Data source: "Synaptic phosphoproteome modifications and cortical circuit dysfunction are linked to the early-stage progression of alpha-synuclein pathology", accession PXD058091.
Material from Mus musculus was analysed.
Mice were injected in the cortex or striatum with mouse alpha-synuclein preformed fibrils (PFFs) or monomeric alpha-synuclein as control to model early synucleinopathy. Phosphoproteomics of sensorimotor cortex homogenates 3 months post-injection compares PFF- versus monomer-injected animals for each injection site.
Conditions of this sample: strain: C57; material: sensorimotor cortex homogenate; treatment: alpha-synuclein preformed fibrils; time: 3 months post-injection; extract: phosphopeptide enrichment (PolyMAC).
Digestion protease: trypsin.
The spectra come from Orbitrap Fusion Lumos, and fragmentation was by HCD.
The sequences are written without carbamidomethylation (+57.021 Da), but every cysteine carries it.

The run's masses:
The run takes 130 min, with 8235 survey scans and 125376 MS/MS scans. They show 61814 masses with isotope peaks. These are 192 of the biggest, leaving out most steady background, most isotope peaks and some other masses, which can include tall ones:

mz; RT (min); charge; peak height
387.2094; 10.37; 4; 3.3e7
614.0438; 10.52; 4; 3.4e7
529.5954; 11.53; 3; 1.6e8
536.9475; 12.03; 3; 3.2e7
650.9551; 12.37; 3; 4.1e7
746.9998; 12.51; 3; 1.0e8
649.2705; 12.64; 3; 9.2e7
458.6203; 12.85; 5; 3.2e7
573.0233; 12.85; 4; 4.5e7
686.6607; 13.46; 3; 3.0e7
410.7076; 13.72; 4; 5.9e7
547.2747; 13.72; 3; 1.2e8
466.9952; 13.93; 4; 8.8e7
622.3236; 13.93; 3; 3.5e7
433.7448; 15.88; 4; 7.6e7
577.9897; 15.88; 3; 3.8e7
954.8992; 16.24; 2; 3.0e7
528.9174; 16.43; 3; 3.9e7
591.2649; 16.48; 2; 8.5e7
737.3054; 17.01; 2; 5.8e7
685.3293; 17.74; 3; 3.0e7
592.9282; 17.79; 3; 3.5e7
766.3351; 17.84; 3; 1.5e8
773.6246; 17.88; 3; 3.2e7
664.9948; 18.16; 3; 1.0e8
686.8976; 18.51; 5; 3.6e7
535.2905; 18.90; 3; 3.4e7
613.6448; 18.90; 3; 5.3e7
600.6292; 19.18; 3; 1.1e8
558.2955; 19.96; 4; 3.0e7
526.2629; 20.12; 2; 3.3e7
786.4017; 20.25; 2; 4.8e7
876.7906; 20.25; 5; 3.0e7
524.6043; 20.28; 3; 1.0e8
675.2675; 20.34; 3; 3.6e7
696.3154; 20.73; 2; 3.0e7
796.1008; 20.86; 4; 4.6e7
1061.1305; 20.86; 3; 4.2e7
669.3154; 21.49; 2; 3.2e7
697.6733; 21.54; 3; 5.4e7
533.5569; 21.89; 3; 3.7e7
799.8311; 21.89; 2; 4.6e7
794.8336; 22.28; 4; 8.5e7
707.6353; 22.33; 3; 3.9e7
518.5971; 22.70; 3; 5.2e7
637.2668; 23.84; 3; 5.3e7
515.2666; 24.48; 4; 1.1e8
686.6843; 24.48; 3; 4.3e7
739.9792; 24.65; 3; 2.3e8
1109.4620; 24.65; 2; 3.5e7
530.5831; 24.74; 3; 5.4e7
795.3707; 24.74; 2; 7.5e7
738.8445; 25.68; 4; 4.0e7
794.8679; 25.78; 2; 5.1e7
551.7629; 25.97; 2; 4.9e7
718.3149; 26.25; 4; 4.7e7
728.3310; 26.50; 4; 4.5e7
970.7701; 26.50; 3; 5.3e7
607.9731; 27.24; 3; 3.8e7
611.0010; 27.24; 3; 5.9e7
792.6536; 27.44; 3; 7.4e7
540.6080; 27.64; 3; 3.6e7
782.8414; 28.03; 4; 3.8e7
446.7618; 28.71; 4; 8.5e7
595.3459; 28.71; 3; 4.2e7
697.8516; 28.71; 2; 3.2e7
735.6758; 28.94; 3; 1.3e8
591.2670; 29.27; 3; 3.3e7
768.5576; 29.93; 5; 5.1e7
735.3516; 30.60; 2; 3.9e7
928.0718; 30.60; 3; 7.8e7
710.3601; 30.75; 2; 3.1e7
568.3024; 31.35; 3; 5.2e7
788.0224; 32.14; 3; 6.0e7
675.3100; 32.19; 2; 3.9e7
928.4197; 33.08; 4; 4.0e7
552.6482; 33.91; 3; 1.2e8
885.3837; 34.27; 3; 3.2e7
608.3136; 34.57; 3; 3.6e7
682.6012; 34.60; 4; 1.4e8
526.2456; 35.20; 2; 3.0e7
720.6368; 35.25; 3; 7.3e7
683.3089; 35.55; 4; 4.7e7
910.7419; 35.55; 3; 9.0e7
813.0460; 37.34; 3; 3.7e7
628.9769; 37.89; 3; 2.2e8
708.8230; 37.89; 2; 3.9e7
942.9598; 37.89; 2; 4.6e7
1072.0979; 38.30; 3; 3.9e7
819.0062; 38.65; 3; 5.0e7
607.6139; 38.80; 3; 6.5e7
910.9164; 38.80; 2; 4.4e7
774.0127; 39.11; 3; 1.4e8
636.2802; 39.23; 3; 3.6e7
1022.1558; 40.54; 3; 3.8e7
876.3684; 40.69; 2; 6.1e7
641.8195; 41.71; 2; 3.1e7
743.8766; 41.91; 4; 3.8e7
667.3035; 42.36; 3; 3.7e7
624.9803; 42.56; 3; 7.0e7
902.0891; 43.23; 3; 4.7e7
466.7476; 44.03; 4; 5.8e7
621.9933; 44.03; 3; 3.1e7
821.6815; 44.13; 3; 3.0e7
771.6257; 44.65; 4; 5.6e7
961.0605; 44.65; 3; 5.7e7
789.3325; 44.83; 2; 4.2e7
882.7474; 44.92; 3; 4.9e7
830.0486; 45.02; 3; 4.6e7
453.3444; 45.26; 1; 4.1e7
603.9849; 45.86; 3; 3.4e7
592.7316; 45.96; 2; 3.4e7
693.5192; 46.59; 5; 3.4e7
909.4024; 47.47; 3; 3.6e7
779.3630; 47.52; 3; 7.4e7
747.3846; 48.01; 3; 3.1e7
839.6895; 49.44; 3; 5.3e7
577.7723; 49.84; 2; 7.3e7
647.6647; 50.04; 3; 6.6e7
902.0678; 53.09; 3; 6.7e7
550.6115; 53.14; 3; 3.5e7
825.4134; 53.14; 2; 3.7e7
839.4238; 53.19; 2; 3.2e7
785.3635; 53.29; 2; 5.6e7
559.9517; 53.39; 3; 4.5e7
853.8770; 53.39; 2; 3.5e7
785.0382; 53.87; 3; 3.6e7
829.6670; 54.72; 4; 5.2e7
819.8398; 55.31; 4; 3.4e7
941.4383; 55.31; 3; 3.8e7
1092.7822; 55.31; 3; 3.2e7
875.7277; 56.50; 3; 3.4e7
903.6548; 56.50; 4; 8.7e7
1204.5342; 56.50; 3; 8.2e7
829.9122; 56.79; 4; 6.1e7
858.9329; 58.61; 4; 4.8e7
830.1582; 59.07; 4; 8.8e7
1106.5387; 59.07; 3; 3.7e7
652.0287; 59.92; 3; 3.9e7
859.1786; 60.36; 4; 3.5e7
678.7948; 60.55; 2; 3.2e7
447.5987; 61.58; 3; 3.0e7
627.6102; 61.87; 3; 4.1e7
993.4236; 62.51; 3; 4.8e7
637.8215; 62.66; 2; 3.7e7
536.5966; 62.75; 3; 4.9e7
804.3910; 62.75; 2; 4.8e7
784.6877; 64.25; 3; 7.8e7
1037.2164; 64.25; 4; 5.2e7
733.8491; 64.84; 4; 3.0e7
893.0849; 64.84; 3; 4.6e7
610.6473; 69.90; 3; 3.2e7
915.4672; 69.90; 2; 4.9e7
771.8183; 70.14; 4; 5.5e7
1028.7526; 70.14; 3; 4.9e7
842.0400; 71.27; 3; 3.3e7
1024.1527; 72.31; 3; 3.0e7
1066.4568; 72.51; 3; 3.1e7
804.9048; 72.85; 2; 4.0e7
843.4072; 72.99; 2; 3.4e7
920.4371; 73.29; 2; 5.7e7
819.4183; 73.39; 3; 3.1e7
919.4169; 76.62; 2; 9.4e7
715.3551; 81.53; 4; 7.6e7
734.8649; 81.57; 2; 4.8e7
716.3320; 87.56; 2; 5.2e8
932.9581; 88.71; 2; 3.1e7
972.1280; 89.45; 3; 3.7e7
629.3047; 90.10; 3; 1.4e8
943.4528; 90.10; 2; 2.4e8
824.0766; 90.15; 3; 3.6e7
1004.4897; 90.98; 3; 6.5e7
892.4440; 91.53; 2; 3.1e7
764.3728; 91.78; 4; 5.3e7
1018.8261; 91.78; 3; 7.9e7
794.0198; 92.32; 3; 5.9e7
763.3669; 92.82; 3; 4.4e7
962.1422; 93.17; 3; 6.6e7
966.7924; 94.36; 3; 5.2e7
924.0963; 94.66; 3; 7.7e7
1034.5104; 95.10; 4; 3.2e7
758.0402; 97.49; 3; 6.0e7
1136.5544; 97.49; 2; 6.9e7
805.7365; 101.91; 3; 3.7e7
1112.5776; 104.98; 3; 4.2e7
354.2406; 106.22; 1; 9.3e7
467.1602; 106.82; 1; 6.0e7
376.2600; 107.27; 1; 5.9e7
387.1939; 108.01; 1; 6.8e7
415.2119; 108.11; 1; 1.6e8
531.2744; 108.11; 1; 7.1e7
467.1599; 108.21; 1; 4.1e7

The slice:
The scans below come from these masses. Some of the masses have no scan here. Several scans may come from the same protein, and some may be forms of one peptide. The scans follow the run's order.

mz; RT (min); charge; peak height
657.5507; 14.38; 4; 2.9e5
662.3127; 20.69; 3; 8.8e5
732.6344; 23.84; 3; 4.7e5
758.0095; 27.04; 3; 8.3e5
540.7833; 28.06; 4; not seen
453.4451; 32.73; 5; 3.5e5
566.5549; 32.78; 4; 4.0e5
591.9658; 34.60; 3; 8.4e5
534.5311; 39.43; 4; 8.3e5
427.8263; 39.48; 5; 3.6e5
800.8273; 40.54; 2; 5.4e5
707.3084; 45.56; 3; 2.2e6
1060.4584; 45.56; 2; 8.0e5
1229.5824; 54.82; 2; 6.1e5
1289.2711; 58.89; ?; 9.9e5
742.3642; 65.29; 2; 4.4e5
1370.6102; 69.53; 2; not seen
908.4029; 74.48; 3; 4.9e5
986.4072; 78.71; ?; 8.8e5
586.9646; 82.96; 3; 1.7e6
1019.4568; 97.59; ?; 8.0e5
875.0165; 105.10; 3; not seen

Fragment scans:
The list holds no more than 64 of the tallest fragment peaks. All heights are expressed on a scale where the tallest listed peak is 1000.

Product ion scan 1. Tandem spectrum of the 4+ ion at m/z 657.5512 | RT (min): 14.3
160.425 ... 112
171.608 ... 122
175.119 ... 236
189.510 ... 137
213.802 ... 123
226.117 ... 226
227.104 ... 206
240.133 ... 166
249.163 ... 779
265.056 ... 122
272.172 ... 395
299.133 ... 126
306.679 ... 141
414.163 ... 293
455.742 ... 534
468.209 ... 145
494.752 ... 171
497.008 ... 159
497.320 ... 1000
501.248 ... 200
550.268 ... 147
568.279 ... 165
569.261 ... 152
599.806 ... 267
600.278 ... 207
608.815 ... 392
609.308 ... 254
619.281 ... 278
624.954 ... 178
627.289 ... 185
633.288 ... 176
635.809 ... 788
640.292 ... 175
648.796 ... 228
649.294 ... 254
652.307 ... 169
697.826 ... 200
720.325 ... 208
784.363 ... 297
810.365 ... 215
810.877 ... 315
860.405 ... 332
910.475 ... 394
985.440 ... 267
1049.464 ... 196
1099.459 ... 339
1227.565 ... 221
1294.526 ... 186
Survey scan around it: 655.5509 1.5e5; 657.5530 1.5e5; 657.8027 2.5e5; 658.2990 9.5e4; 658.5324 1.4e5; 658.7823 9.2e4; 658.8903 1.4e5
Candidate peptides:
- GASREPGEEADKPS(+79.97)PEPGSGDPKPR (probable)
From: Opioid growth factor receptor-like protein 1 (Ogfrl1, Q8VE52)
Ion assignments: 175.119 (y1) | 272.172 (y2) | 497.320 (y4) | 249.163 (y4 2+) | 306.679 (y5 2+) | 910.475 (y9) | 455.742 (y9 2+) | 501.248 (b5) | 784.363 (b8) | 1099.459 (b11) | 1227.565 (b12) | 810.365 (b16-H3PO4 2+) | 299.133 (internal-PGSG) | 414.163 (internal-PGSGD) | 468.209 (internal-PEPGS)

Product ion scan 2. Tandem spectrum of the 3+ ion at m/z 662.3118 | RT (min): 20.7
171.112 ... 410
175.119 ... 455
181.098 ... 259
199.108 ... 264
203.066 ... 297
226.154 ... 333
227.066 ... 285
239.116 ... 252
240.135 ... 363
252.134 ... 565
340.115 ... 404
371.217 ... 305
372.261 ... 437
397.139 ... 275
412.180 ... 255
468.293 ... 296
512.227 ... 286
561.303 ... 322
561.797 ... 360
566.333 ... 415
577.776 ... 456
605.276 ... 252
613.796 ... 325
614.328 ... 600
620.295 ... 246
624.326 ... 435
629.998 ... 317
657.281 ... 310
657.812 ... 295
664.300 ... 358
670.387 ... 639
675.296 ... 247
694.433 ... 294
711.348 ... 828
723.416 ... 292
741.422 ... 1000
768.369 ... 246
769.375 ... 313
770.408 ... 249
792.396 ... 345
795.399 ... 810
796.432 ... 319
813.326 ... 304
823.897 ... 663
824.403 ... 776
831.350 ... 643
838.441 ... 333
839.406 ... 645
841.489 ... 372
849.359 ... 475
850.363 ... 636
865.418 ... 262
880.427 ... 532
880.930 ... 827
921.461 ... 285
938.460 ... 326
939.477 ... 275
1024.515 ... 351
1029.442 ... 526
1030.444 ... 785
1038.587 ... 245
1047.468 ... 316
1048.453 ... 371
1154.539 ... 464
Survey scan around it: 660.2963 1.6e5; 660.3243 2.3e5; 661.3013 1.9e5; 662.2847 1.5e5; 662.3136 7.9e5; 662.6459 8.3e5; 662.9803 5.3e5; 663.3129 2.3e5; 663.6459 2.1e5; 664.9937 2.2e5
Candidate peptides:
- AAMHTYSSPTVATQS(+79.97)PKK (probable)
From: Probable ATP-dependent RNA helicase DDX20 (Ddx20, Q9JJY4)
Ion assignments: 372.261 (y3) | 768.369 (y6) | 839.406 (y7) | 512.227 (b5) | 675.296 (b6) | 849.359 (b8) | 1047.468 (b10) | 670.387 (y6-H3PO4) | 741.422 (y7-H3PO4) | 371.217 (y7-H3PO4 2+) | 1038.587 (y10-H3PO4) | 657.281 (b6-H2O) | 831.350 (b8-H2O) | 1029.442 (b10-H2O)

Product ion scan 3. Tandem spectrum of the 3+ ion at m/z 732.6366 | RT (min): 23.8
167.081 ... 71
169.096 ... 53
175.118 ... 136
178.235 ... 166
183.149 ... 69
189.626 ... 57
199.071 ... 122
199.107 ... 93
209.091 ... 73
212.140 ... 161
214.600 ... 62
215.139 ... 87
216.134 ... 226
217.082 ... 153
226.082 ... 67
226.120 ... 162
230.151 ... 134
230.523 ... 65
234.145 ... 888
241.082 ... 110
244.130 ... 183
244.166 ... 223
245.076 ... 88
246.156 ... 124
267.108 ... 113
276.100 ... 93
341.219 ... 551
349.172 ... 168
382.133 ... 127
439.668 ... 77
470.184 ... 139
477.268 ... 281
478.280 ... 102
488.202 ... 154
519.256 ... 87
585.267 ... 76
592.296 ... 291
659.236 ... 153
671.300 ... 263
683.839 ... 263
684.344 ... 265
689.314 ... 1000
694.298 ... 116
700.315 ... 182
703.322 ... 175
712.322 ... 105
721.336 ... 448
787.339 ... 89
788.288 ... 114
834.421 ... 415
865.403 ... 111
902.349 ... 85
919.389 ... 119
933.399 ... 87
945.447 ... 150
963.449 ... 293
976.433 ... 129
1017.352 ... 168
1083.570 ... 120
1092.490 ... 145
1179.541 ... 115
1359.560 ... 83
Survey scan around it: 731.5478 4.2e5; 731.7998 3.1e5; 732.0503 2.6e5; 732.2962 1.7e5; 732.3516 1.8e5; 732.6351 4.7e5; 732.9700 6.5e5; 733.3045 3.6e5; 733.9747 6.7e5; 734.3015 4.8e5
Candidate peptides:
- KTS(+79.97)FDENDSEELEDKDSK (probable)
- KT(+79.97)SFDENDSEELEDKDSK (unlikely)
Too few site-determining ions to place the modification firmly.
From: Eukaryotic translation initiation factor 5B (Eif5b, Q05D44)
Ion assignments for the leading candidate: 234.145 (y2) | 349.172 (y3) | 477.268 (y4) | 592.296 (y5) | 721.336 (y6) | 834.421 (y7) | 963.449 (y8) | 1092.490 (y9) | 1179.541 (y10) | 230.151 (b2) | 659.236 (b5) | 788.288 (b6) | 1017.352 (b8) | 216.134 (y2-H2O) | 703.322 (y6-H2O) | 945.447 (y8-H2O) | 212.140 (b2-H2O) | 919.389 (b8-H3PO4) | 199.071 (internal-SE-H2O) | 217.082 (internal-SE) | 244.130 (internal-DK) | 245.076 (internal-DE) | 488.202 (internal-EDKD)

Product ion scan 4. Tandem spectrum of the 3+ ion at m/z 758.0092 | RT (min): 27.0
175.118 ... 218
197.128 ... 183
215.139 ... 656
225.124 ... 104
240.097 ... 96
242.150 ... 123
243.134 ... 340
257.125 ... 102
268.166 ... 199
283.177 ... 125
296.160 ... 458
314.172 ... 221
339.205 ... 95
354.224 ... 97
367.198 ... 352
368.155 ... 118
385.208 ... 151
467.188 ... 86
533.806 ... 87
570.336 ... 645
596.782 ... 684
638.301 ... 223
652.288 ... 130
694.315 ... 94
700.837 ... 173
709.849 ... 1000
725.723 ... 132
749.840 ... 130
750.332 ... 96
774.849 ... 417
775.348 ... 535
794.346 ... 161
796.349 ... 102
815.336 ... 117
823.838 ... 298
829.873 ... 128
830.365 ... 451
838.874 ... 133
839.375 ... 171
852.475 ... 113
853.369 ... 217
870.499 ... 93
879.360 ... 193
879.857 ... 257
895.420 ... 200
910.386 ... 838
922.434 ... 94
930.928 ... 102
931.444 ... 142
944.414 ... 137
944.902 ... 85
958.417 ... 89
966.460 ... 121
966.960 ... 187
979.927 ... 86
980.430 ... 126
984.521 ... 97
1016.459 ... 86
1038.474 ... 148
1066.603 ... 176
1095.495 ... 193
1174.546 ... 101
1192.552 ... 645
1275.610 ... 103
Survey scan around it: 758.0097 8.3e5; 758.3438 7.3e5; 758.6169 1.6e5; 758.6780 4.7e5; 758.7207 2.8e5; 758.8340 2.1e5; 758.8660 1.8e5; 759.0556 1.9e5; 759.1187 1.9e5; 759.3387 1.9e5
Candidate peptides:
- ELAALQGSET(+79.97)PGKGGGSSSSSER (probable)
From: Muscarinic acetylcholine receptor M1 (Chrm1, P12657)
Ion assignments: 175.118 (y1) | 652.288 (y6) | 796.349 (y8) | 853.369 (y9) | 910.386 (y10) | 1038.474 (y11) | 1095.495 (y12) | 1192.552 (y13) | 596.782 (y13 2+) | 823.838 (y17 2+) | 944.414 (y19 2+) | 979.927 (y20 2+) | 243.134 (b2) | 314.172 (b3) | 385.208 (b4) | 1174.546 (y13-H2O) | 1275.610 (y14-H3PO4) | 638.301 (y14-H3PO4 2+) | 774.849 (y17-H3PO4 2+) | 815.336 (y17-NH3 2+) | 838.874 (y18-H3PO4 2+) | 879.360 (y18-NH3 2+) | 895.420 (y19-H3PO4 2+) | 930.928 (y20-H3PO4 2+) | 966.460 (y21-H3PO4 2+) | 225.124 (b2-H2O) | 296.160 (b3-H2O) | 367.198 (b4-H2O) | 215.139 (a2) | 242.150 (internal-LQ) | 283.177 (internal-PGK) | 775.348 (y17-H3PO4 2+ M+1) | 839.375 (y18-H3PO4 2+ M+1) | 879.857 (y18-NH3 2+ M+1) | 966.960 (y21-H3PO4 2+ M+1) | 980.430 (y20 2+ M+1)

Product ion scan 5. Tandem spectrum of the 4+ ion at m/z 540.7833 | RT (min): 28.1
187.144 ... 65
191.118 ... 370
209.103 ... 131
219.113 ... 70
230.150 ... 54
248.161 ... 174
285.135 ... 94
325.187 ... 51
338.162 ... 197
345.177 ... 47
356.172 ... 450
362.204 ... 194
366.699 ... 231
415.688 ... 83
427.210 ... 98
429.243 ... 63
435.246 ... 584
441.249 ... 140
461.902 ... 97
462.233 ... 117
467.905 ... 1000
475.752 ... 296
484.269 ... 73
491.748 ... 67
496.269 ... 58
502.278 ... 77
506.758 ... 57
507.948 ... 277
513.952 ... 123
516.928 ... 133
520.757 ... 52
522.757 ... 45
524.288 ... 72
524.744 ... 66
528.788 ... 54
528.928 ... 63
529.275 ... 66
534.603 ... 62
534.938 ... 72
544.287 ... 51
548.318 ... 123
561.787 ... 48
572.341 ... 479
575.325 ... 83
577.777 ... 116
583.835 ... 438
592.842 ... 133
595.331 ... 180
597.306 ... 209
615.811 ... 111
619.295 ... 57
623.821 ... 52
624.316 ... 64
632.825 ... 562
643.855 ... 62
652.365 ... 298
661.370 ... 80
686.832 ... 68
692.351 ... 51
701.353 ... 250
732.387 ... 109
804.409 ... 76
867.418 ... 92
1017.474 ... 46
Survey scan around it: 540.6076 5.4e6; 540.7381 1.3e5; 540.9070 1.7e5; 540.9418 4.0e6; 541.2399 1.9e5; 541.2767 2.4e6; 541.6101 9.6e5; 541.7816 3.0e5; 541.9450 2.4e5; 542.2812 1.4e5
Candidate peptides:
- AFHAALRNS(+79.97)PINTKNQAVK (probable)
From: Actin-related protein 2/3 complex subunit 5-like protein (Arpc5l, Q9D898)
Ion assignments: 219.113 (b2) | 356.172 (b3) | 427.210 (b4) | 524.744 (b9 2+) | 686.832 (b12 2+) | 534.603 (b14 3+) | 548.318 (y10-NH3 2+) | 338.162 (b3-H2O) | 475.752 (b9-H3PO4 2+) | 191.118 (a2) | 325.187 (internal-PIN) | 534.938 (b14 3+ M+1)

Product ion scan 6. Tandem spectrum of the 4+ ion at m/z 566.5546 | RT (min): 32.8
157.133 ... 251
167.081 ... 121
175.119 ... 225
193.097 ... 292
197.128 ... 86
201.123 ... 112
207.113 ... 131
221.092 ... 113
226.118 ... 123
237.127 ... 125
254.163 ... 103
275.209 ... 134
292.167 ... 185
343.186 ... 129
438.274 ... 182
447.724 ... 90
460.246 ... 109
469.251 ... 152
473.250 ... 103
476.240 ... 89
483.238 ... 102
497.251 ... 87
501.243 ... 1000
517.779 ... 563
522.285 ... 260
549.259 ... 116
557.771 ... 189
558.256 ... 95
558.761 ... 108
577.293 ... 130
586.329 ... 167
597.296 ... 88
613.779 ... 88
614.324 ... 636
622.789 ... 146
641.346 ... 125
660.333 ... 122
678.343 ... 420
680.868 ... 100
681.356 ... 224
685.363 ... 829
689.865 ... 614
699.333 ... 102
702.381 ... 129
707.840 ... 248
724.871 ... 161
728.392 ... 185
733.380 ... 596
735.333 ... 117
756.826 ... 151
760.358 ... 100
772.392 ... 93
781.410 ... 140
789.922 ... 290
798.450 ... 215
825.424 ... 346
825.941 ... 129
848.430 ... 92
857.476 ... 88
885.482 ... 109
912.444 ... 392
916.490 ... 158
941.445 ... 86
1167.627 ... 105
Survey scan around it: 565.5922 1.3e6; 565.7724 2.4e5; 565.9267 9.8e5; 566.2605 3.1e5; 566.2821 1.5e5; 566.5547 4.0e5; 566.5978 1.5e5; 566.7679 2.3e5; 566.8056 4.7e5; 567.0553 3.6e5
Candidate peptides:
- DRTQIALSPNNHEVHIYKK (confident)
From: Actin-related protein 2/3 complex subunit 1A (Arpc1a, Q9R0Q6)
Ion assignments: 275.209 (y2) | 438.274 (y3) | 1167.627 (y9) | 641.346 (y10 2+) | 689.865 (y11 2+) | 460.246 (y11 3+) | 733.380 (y12 2+) | 789.922 (y13 2+) | 501.243 (b4) | 614.324 (b5) | 685.363 (b6) | 343.186 (b6 2+) | 798.450 (b7) | 885.482 (b8) | 680.868 (y11-H2O 2+) | 681.356 (y11-NH3 2+) | 724.871 (y12-NH3 2+) | 483.238 (b4-H2O) | 597.296 (b5-NH3) | 473.250 (a4) | 586.329 (a5) | 201.123 (internal-LS) | 292.167 (internal-YK)

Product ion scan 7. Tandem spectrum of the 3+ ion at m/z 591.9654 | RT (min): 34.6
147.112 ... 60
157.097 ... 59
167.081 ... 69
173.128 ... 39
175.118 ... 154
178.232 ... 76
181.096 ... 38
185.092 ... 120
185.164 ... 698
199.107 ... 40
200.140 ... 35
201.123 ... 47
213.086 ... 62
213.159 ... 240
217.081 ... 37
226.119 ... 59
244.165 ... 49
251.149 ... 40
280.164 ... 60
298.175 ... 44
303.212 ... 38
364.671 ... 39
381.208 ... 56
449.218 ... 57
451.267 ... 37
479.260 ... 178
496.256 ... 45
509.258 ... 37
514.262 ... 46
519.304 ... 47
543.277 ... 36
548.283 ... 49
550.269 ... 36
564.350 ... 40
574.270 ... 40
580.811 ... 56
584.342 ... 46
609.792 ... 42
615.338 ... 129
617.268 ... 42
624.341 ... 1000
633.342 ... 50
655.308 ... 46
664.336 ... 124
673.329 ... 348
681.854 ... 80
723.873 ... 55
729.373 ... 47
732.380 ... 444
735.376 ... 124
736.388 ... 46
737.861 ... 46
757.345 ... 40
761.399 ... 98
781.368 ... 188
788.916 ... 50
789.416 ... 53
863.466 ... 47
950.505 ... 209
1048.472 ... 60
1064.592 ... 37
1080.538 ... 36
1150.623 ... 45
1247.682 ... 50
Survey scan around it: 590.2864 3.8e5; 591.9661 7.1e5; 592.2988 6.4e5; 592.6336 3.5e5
Candidate peptides:
- VITDPSLSKTDS(+79.97)FKR (probable)
From: Dual E2 ubiquitin-conjugating enzyme/E3 ubiquitin-protein ligase BIRC6 (Birc6, O88738)
Ion assignments: 175.118 (y1) | 303.212 (y2) | 1048.472 (y8) | 673.329 (y11 2+) | 781.368 (y13 2+) | 213.159 (b2) | 519.304 (y4-H3PO4) | 735.376 (y6-H3PO4) | 863.466 (y7-H3PO4) | 950.505 (y8-H3PO4) | 1150.623 (y10-H3PO4) | 1247.682 (y11-H3PO4) | 624.341 (y11-H3PO4 2+) | 681.854 (y12-H3PO4 2+) | 732.380 (y13-H3PO4 2+) | 788.916 (y14-H3PO4 2+) | 185.164 (a2) | 157.097 (internal-PS-CO) | 167.081 (internal-PS-H2O) | 173.128 (internal-SL-CO) | 185.092 (internal-PS) | 201.123 (internal-SL) | 213.086 (internal-DP) | 217.081 (internal-TD) | 280.164 (internal-PSL-H2O) | 298.175 (internal-PSL) | 789.416 (y14-H3PO4 2+ M+1)

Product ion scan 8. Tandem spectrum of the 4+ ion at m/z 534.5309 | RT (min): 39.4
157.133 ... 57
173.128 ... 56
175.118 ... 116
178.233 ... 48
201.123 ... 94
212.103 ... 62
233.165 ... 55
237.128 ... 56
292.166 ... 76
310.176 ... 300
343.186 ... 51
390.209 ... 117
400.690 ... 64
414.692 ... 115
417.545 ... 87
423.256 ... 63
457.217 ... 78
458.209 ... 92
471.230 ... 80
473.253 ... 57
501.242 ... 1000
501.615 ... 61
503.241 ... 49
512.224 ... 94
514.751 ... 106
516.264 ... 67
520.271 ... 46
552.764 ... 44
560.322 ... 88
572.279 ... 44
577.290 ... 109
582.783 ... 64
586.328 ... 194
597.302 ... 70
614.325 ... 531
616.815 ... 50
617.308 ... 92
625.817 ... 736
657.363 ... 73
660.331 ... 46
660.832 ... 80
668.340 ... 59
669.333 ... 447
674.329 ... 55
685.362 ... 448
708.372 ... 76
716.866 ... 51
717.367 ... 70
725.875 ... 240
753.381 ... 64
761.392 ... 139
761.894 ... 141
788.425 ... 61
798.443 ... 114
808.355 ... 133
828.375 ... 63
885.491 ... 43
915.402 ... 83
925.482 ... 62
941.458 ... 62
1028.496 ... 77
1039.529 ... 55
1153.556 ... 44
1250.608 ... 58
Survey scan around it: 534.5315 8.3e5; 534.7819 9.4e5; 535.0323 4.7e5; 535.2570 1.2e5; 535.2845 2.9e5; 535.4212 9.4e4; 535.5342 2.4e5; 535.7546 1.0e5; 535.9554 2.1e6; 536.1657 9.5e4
Relative to scan 6, this peptide measures about 128.09 Da lighter. The peaks in common include that scan's b4, b5, b6, b6 2+, b7 and b8. Shifted by that mass, divided by the ion's charge: that scan's y3 to 310.176 (y2 here), y9 to 1039.529 (y8 here), y10 2+ to 577.290 (y9 2+ here), y11 2+ to 625.817 (y10 2+ here), y11 3+ to 417.545 (y10 3+ here).
Candidate peptides:
- DRTQIALSPNNHEVHIYK (confident)
From: Actin-related protein 2/3 complex subunit 1A (Arpc1a, Q9R0Q6)
Ion assignments: 310.176 (y2) | 423.256 (y3) | 560.322 (y4) | 788.425 (y6) | 925.482 (y7) | 1039.529 (y8) | 520.271 (y8 2+) | 1153.556 (y9) | 577.290 (y9 2+) | 1250.608 (y10) | 625.817 (y10 2+) | 417.545 (y10 3+) | 669.333 (y11 2+) | 725.875 (y12 2+) | 761.392 (y13 2+) | 501.242 (b4) | 614.325 (b5) | 685.362 (b6) | 343.186 (b6 2+) | 798.443 (b7) | 885.491 (b8) | 674.329 (b12 2+) | 292.166 (y2-H2O) | 616.815 (y10-H2O 2+) | 617.308 (y10-NH3 2+) | 660.331 (y11-H2O 2+) | 660.832 (y11-NH3 2+) | 716.866 (y12-H2O 2+) | 717.367 (y12-NH3 2+) | 597.302 (b5-NH3) | 668.340 (b6-NH3) | 586.328 (a5) | 657.363 (a6) | 173.128 (internal-LS-CO) | 201.123 (internal-LS) | 212.103 (internal-PN) | 761.894 (y13 2+ M+1)

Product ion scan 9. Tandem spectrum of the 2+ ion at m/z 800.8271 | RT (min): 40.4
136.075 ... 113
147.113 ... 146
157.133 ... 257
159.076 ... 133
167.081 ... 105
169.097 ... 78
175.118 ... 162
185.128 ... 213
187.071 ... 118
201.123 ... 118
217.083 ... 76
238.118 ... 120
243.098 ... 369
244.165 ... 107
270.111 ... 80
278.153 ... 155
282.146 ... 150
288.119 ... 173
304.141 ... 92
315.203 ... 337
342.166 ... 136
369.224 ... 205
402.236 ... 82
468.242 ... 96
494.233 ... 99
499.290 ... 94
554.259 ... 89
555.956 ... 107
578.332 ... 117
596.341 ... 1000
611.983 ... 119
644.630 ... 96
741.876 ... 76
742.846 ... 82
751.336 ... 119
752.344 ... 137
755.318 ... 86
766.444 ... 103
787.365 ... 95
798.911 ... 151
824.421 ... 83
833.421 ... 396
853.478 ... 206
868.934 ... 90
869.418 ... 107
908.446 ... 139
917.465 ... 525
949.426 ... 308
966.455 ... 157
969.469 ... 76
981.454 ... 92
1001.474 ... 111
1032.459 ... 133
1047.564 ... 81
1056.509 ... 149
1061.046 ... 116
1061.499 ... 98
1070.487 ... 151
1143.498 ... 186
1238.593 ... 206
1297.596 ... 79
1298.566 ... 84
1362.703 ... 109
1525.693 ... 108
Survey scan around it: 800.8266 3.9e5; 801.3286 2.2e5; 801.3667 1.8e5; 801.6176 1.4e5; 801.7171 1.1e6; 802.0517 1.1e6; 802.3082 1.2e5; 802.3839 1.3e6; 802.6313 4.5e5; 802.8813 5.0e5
Candidate peptides:
- (+42.01)-AEVET(+79.97)PTGAETDMK (confident)
From: Transmembrane protein 222 (Tmem222, Q8BVA2)
Ion assignments: 147.113 (y1) | 278.153 (y2) | 494.233 (y4) | 751.336 (y7) | 949.426 (y9) | 243.098 (b2) | 342.166 (b3) | 1032.459 (y10-H3PO4) | 752.344 (b7-H3PO4)

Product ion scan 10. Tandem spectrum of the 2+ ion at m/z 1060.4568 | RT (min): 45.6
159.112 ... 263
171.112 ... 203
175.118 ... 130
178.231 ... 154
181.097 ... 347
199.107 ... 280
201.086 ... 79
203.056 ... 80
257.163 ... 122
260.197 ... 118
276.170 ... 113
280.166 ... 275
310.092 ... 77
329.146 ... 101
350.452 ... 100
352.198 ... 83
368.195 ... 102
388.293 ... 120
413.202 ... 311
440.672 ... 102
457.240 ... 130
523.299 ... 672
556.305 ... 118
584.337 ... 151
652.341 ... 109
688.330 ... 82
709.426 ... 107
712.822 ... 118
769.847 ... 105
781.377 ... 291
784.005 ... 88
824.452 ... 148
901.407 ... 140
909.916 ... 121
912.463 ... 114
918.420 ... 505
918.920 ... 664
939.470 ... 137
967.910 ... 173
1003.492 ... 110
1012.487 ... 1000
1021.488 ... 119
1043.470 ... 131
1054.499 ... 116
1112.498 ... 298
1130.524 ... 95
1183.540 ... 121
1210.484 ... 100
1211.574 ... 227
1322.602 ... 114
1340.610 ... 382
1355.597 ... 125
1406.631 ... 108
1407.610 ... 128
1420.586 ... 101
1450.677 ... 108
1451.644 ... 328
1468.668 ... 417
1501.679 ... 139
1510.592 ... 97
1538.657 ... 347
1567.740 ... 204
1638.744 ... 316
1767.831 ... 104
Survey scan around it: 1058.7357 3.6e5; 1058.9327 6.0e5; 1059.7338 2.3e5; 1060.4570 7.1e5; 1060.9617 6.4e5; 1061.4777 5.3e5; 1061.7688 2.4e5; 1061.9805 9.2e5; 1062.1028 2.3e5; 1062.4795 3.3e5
Candidate peptides:
- SVPTVDS(+79.97)GNEDDDSSFKIK (probable)
- SVPT(+79.97)VDSGNEDDDSSFKIK (unlikely)
Too few site-determining ions to place the modification firmly.
From: Eukaryotic translation initiation factor 5B (Eif5b, Q05D44)
Ion assignments for the leading candidate: 260.197 (y2) | 388.293 (y3) | 709.426 (y6) | 824.452 (y7) | 939.470 (y8) | 1054.499 (y9) | 1183.540 (y10) | 1538.657 (y14-H3PO4) | 769.847 (y14-H3PO4 2+) | 918.420 (y17-H3PO4 2+) | 159.112 (a2) | 918.920 (y17-H3PO4 2+ M+1)

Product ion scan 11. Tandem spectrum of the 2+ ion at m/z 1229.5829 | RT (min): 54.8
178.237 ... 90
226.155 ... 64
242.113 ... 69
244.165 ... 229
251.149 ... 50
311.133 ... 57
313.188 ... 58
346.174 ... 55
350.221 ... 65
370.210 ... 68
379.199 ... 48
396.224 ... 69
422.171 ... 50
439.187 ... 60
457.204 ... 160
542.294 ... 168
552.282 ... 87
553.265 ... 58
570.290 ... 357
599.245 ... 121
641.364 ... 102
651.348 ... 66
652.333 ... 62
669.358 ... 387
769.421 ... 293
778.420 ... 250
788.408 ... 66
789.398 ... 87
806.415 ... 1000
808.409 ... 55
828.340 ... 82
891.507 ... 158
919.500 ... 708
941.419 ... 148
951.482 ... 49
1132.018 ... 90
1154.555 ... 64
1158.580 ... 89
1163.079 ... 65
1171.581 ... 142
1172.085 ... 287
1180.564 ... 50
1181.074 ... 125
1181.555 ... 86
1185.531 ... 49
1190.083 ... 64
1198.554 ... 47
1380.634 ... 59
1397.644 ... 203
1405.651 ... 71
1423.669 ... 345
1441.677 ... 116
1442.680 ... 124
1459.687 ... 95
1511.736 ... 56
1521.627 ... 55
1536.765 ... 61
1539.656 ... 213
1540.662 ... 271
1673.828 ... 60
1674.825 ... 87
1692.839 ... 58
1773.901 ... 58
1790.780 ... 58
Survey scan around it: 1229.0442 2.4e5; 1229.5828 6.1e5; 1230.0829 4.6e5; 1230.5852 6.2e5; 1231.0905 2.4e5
Candidate peptides:
- PGSSQLVHIPEETQENISTS(+79.97)PK (likely)
From: Phospholipid phosphatase-related protein type 4 (Plppr4, Q7TME0), if the peptide is right
Ion assignments: 244.165 (y2) | 599.245 (y5) | 1539.656 (y13) | 242.113 (b3) | 457.204 (b5) | 570.290 (b6) | 669.358 (b7) | 806.415 (b8) | 919.500 (b9) | 226.155 (y2-H2O) | 313.188 (y3-H3PO4) | 1441.677 (y13-H3PO4) | 311.133 (b4-H2O) | 552.282 (b6-H2O) | 553.265 (b6-NH3) | 651.348 (b7-H2O) | 652.333 (b7-NH3) | 788.408 (b8-H2O) | 542.294 (a6) | 641.364 (a7) | 778.420 (a8) | 891.507 (a9) | 251.149 (internal-HI) | 350.221 (internal-LVH) | 1442.680 (y13-H3PO4 M+1) | 1540.662 (y13 M+1)

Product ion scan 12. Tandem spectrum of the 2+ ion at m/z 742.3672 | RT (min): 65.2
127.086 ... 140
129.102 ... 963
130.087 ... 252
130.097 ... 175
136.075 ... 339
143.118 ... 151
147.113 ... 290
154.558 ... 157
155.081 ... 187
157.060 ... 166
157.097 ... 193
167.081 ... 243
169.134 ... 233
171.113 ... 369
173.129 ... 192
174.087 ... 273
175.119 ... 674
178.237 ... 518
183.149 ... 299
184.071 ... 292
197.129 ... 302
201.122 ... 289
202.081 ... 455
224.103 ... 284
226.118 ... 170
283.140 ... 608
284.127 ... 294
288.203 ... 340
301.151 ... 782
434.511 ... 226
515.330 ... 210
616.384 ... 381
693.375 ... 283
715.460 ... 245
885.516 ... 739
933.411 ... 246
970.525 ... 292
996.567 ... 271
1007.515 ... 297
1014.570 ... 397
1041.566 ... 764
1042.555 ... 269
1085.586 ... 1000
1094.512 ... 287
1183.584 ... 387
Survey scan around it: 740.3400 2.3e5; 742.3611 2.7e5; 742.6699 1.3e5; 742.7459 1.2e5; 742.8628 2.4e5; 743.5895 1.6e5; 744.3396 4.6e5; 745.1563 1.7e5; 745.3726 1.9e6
Candidate peptides:
- NSVAETS(+79.97)VTNLLR (possible)
- NSVAET(+79.97)SVTNLLR (possible)
Too few site-determining ions to place the modification firmly.
From: Sodium/hydrogen exchanger 5 (Slc9a5, B2RXE2)
Ion assignments for the leading candidate: 175.119 (y1) | 288.203 (y2) | 515.330 (y4) | 616.384 (y5) | 715.460 (y6) | 1183.584 (y10) | 202.081 (b2) | 301.151 (b3) | 885.516 (y8-H3PO4) | 1014.570 (y9-H3PO4) | 1094.512 (y9-H2O) | 1085.586 (y10-H3PO4) | 184.071 (b2-H2O) | 283.140 (b3-H2O) | 284.127 (b3-NH3) | 174.087 (a2) | 693.375 (prec-H3PO4 2+) | 143.118 (internal-VA-CO) | 171.113 (internal-VA) | 173.129 (internal-VT-CO) | 201.122 (internal-VT)

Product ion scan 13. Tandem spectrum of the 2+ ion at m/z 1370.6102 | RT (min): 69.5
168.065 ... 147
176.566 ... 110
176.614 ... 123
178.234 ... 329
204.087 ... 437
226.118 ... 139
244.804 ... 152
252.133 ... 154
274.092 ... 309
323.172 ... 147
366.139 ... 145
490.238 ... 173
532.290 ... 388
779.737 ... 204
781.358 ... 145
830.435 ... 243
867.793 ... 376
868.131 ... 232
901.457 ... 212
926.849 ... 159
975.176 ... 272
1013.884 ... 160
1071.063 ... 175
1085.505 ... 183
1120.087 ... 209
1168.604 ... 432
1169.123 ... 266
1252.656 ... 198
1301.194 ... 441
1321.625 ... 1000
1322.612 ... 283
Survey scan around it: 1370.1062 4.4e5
Candidate peptides: not identified

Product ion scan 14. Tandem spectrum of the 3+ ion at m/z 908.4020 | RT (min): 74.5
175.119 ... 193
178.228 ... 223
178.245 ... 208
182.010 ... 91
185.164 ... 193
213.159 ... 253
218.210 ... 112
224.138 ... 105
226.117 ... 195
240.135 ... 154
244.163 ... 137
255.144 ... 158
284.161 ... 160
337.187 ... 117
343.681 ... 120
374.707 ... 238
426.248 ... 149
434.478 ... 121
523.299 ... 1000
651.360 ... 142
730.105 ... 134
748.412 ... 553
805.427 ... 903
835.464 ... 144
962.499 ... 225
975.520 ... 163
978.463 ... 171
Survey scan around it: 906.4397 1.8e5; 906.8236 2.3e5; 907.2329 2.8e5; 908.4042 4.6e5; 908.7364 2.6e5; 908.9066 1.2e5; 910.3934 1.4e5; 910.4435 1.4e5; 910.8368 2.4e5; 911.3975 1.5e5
Candidate peptides:
- STLFLS(+79.97)TDAGDEDGGDSGLGPGAPPGPR (unlikely)
- S(+79.97)TLFLSTDAGDEDGGDSGLGPGAPPGPR (unlikely)
- STLFLSTDAGDEDGGDS(+79.97)GLGPGAPPGPR (unlikely)
- ST(+79.97)LFLSTDAGDEDGGDSGLGPGAPPGPR (unlikely)
Too few site-determining ions to place the modification firmly.
From: SH3 and multiple ankyrin repeat domains protein 1 (Shank1, D3YZU1), if the peptide is right
Ion assignments for the leading candidate: 175.119 (y1) | 426.248 (y4) | 523.299 (y5) | 651.360 (y7) | 748.412 (y8) | 374.707 (y8 2+) | 805.427 (y9) | 975.520 (y11) | 255.144 (y2-NH3) | 284.161 (b3-H2O) | 226.117 (internal-PGA)

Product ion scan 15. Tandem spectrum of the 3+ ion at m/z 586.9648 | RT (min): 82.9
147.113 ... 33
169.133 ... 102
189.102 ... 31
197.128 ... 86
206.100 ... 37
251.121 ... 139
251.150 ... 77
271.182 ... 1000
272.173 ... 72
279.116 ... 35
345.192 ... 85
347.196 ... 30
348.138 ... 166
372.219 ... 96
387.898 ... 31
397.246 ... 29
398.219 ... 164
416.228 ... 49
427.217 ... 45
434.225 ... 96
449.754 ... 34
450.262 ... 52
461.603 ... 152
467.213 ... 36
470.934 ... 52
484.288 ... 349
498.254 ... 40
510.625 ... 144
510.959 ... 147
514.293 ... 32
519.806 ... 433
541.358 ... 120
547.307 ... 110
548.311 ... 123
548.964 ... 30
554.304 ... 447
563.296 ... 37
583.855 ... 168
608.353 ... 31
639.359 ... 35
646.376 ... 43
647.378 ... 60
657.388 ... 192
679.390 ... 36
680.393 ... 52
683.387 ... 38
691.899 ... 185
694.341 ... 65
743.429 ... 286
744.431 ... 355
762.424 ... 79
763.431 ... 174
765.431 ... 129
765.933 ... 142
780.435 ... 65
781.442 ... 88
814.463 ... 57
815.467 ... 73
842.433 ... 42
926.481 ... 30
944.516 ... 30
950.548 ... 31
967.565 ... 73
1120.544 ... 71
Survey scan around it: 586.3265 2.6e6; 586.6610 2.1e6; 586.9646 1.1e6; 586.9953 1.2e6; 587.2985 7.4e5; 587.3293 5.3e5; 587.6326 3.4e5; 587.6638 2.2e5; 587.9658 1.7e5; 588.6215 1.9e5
Candidate peptides:
- MFS(+79.97)FKAPTIDIRPR (confident)
From: Gamma-aminobutyric acid receptor subunit gamma-2 (Gabrg2, P22723)
Ion assignments: 272.173 (y2) | 541.358 (y4) | 271.182 (y4 2+) | 967.565 (y8) | 484.288 (y8 2+) | 519.806 (y9 2+) | 583.855 (y10 2+) | 657.388 (y11 2+) | 279.116 (b2) | 639.359 (y5-NH3) | 950.548 (y8-NH3) | 691.899 (y12-H3PO4 2+) | 765.431 (y13-H3PO4 2+) | 348.138 (b3-H3PO4) | 694.341 (b6-H3PO4) | 1120.544 (b10-H3PO4) | 251.121 (a2) | 554.304 (prec-H3PO4 3+) | 427.217 (internal-PTID) | 765.933 (y13-H3PO4 2+ M+1)
Likely interfering peptide: IHFPLATYAPVISAEK (3+, m/z 586.33): 147.113 (y1) | 251.150 (b2) | 398.219 (b3) | 434.225 (y4) | 547.307 (y5) | 608.353 (b5) | 646.376 (y6) | 679.390 (b6) | 743.429 (y7) | 780.435 (b7) | 814.463 (y8)

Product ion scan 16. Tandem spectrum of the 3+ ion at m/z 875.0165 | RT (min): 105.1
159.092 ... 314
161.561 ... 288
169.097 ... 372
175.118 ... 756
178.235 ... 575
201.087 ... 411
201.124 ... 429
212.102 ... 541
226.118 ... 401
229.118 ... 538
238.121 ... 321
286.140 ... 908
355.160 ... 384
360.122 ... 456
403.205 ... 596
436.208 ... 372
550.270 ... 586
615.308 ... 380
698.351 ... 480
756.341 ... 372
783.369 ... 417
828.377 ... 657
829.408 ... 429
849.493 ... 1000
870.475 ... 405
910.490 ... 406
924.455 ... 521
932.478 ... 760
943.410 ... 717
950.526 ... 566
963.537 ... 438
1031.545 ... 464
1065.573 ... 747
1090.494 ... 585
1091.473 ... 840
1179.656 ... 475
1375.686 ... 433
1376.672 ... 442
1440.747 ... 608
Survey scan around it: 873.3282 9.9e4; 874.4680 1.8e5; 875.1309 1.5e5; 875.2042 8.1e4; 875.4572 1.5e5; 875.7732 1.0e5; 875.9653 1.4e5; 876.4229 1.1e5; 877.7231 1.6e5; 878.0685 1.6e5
Candidate peptides:
- EGGSGS(+79.97)PSFSSPM(+15.99)DIFDMFFGGGGR at M+1 (unlikely)
- EGGSGSPSFSS(+79.97)PM(+15.99)DIFDMFFGGGGR at M+1 (unlikely)
- EGGSGSPSFS(+79.97)SPM(+15.99)DIFDMFFGGGGR at M+1 (unlikely)
- EGGSGSPS(+79.97)FSSPM(+15.99)DIFDMFFGGGGR at M+1 (unlikely)
Too few site-determining ions to place the modification firmly.
From: DnaJ homolog subfamily A member 4 (Dnaja4, Q9JMC3), if the peptide is right
Ion assignments for the leading candidate: 175.118 (y1) | 403.205 (y5) | 550.270 (y6) | 828.377 (y8) | 943.410 (y9) | 1090.494 (y10)

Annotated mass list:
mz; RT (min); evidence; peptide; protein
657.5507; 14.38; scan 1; GASREPGEEADKPS(+79.97)PEPGSGDPKPR; Ogfrl1
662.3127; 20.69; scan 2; AAMHTYSSPTVATQS(+79.97)PKK; Ddx20
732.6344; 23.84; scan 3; KTS(+79.97)FDENDSEELEDKDSK (site uncertain); Eif5b
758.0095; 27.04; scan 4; ELAALQGSET(+79.97)PGKGGGSSSSSER; Chrm1
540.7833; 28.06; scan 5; AFHAALRNS(+79.97)PINTKNQAVK; Arpc5l
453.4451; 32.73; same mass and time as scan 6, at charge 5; DRTQIALSPNNHEVHIYKK; Arpc1a
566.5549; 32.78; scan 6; DRTQIALSPNNHEVHIYKK; Arpc1a
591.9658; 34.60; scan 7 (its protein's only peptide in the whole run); VITDPSLSKTDS(+79.97)FKR; Birc6 (rests on one peptide)
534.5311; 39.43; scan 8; DRTQIALSPNNHEVHIYK; Arpc1a
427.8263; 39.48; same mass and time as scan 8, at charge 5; DRTQIALSPNNHEVHIYK; Arpc1a
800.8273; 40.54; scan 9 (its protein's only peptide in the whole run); (+42.01)-AEVET(+79.97)PTGAETDMK; Tmem222 (rests on one peptide)
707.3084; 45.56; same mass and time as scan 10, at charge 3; SVPTVDS(+79.97)GNEDDDSSFKIK (site uncertain); Eif5b
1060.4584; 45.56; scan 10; SVPTVDS(+79.97)GNEDDDSSFKIK (site uncertain); Eif5b
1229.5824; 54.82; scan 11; PGSSQLVHIPEETQENISTS(+79.97)PK (uncertain); Plppr4, if the peptide is right
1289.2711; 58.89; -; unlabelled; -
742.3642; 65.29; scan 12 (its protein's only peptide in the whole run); NSVAETS(+79.97)VTNLLR (site uncertain); Slc9a5 (rests on one peptide)
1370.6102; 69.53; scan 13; unlabelled; -
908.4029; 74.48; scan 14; STLFLS(+79.97)TDAGDEDGGDSGLGPGAPPGPR (only a guess); Shank1, if the peptide is right
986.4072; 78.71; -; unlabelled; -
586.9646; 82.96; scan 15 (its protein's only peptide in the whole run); MFS(+79.97)FKAPTIDIRPR; Gabrg2 (rests on one peptide)
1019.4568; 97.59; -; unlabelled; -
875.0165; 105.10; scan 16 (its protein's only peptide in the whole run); EGGSGS(+79.97)PSFSSPM(+15.99)DIFDMFFGGGGR at M+1 (only a guess); Dnaja4, if the peptide is right (rests on one peptide)

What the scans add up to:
- Scans 3 and 10: 2 peptides of Eukaryotic translation initiation factor 5B (Eif5b, Q05D44). These scans cover residues 106-123 and 209-227 of its 1216 residues.
- Scans 6 and 8: 2 peptides of Actin-related protein 2/3 complex subunit 1A (Arpc1a, Q9R0Q6). These scans cover residues 19-37 of its 370 residues.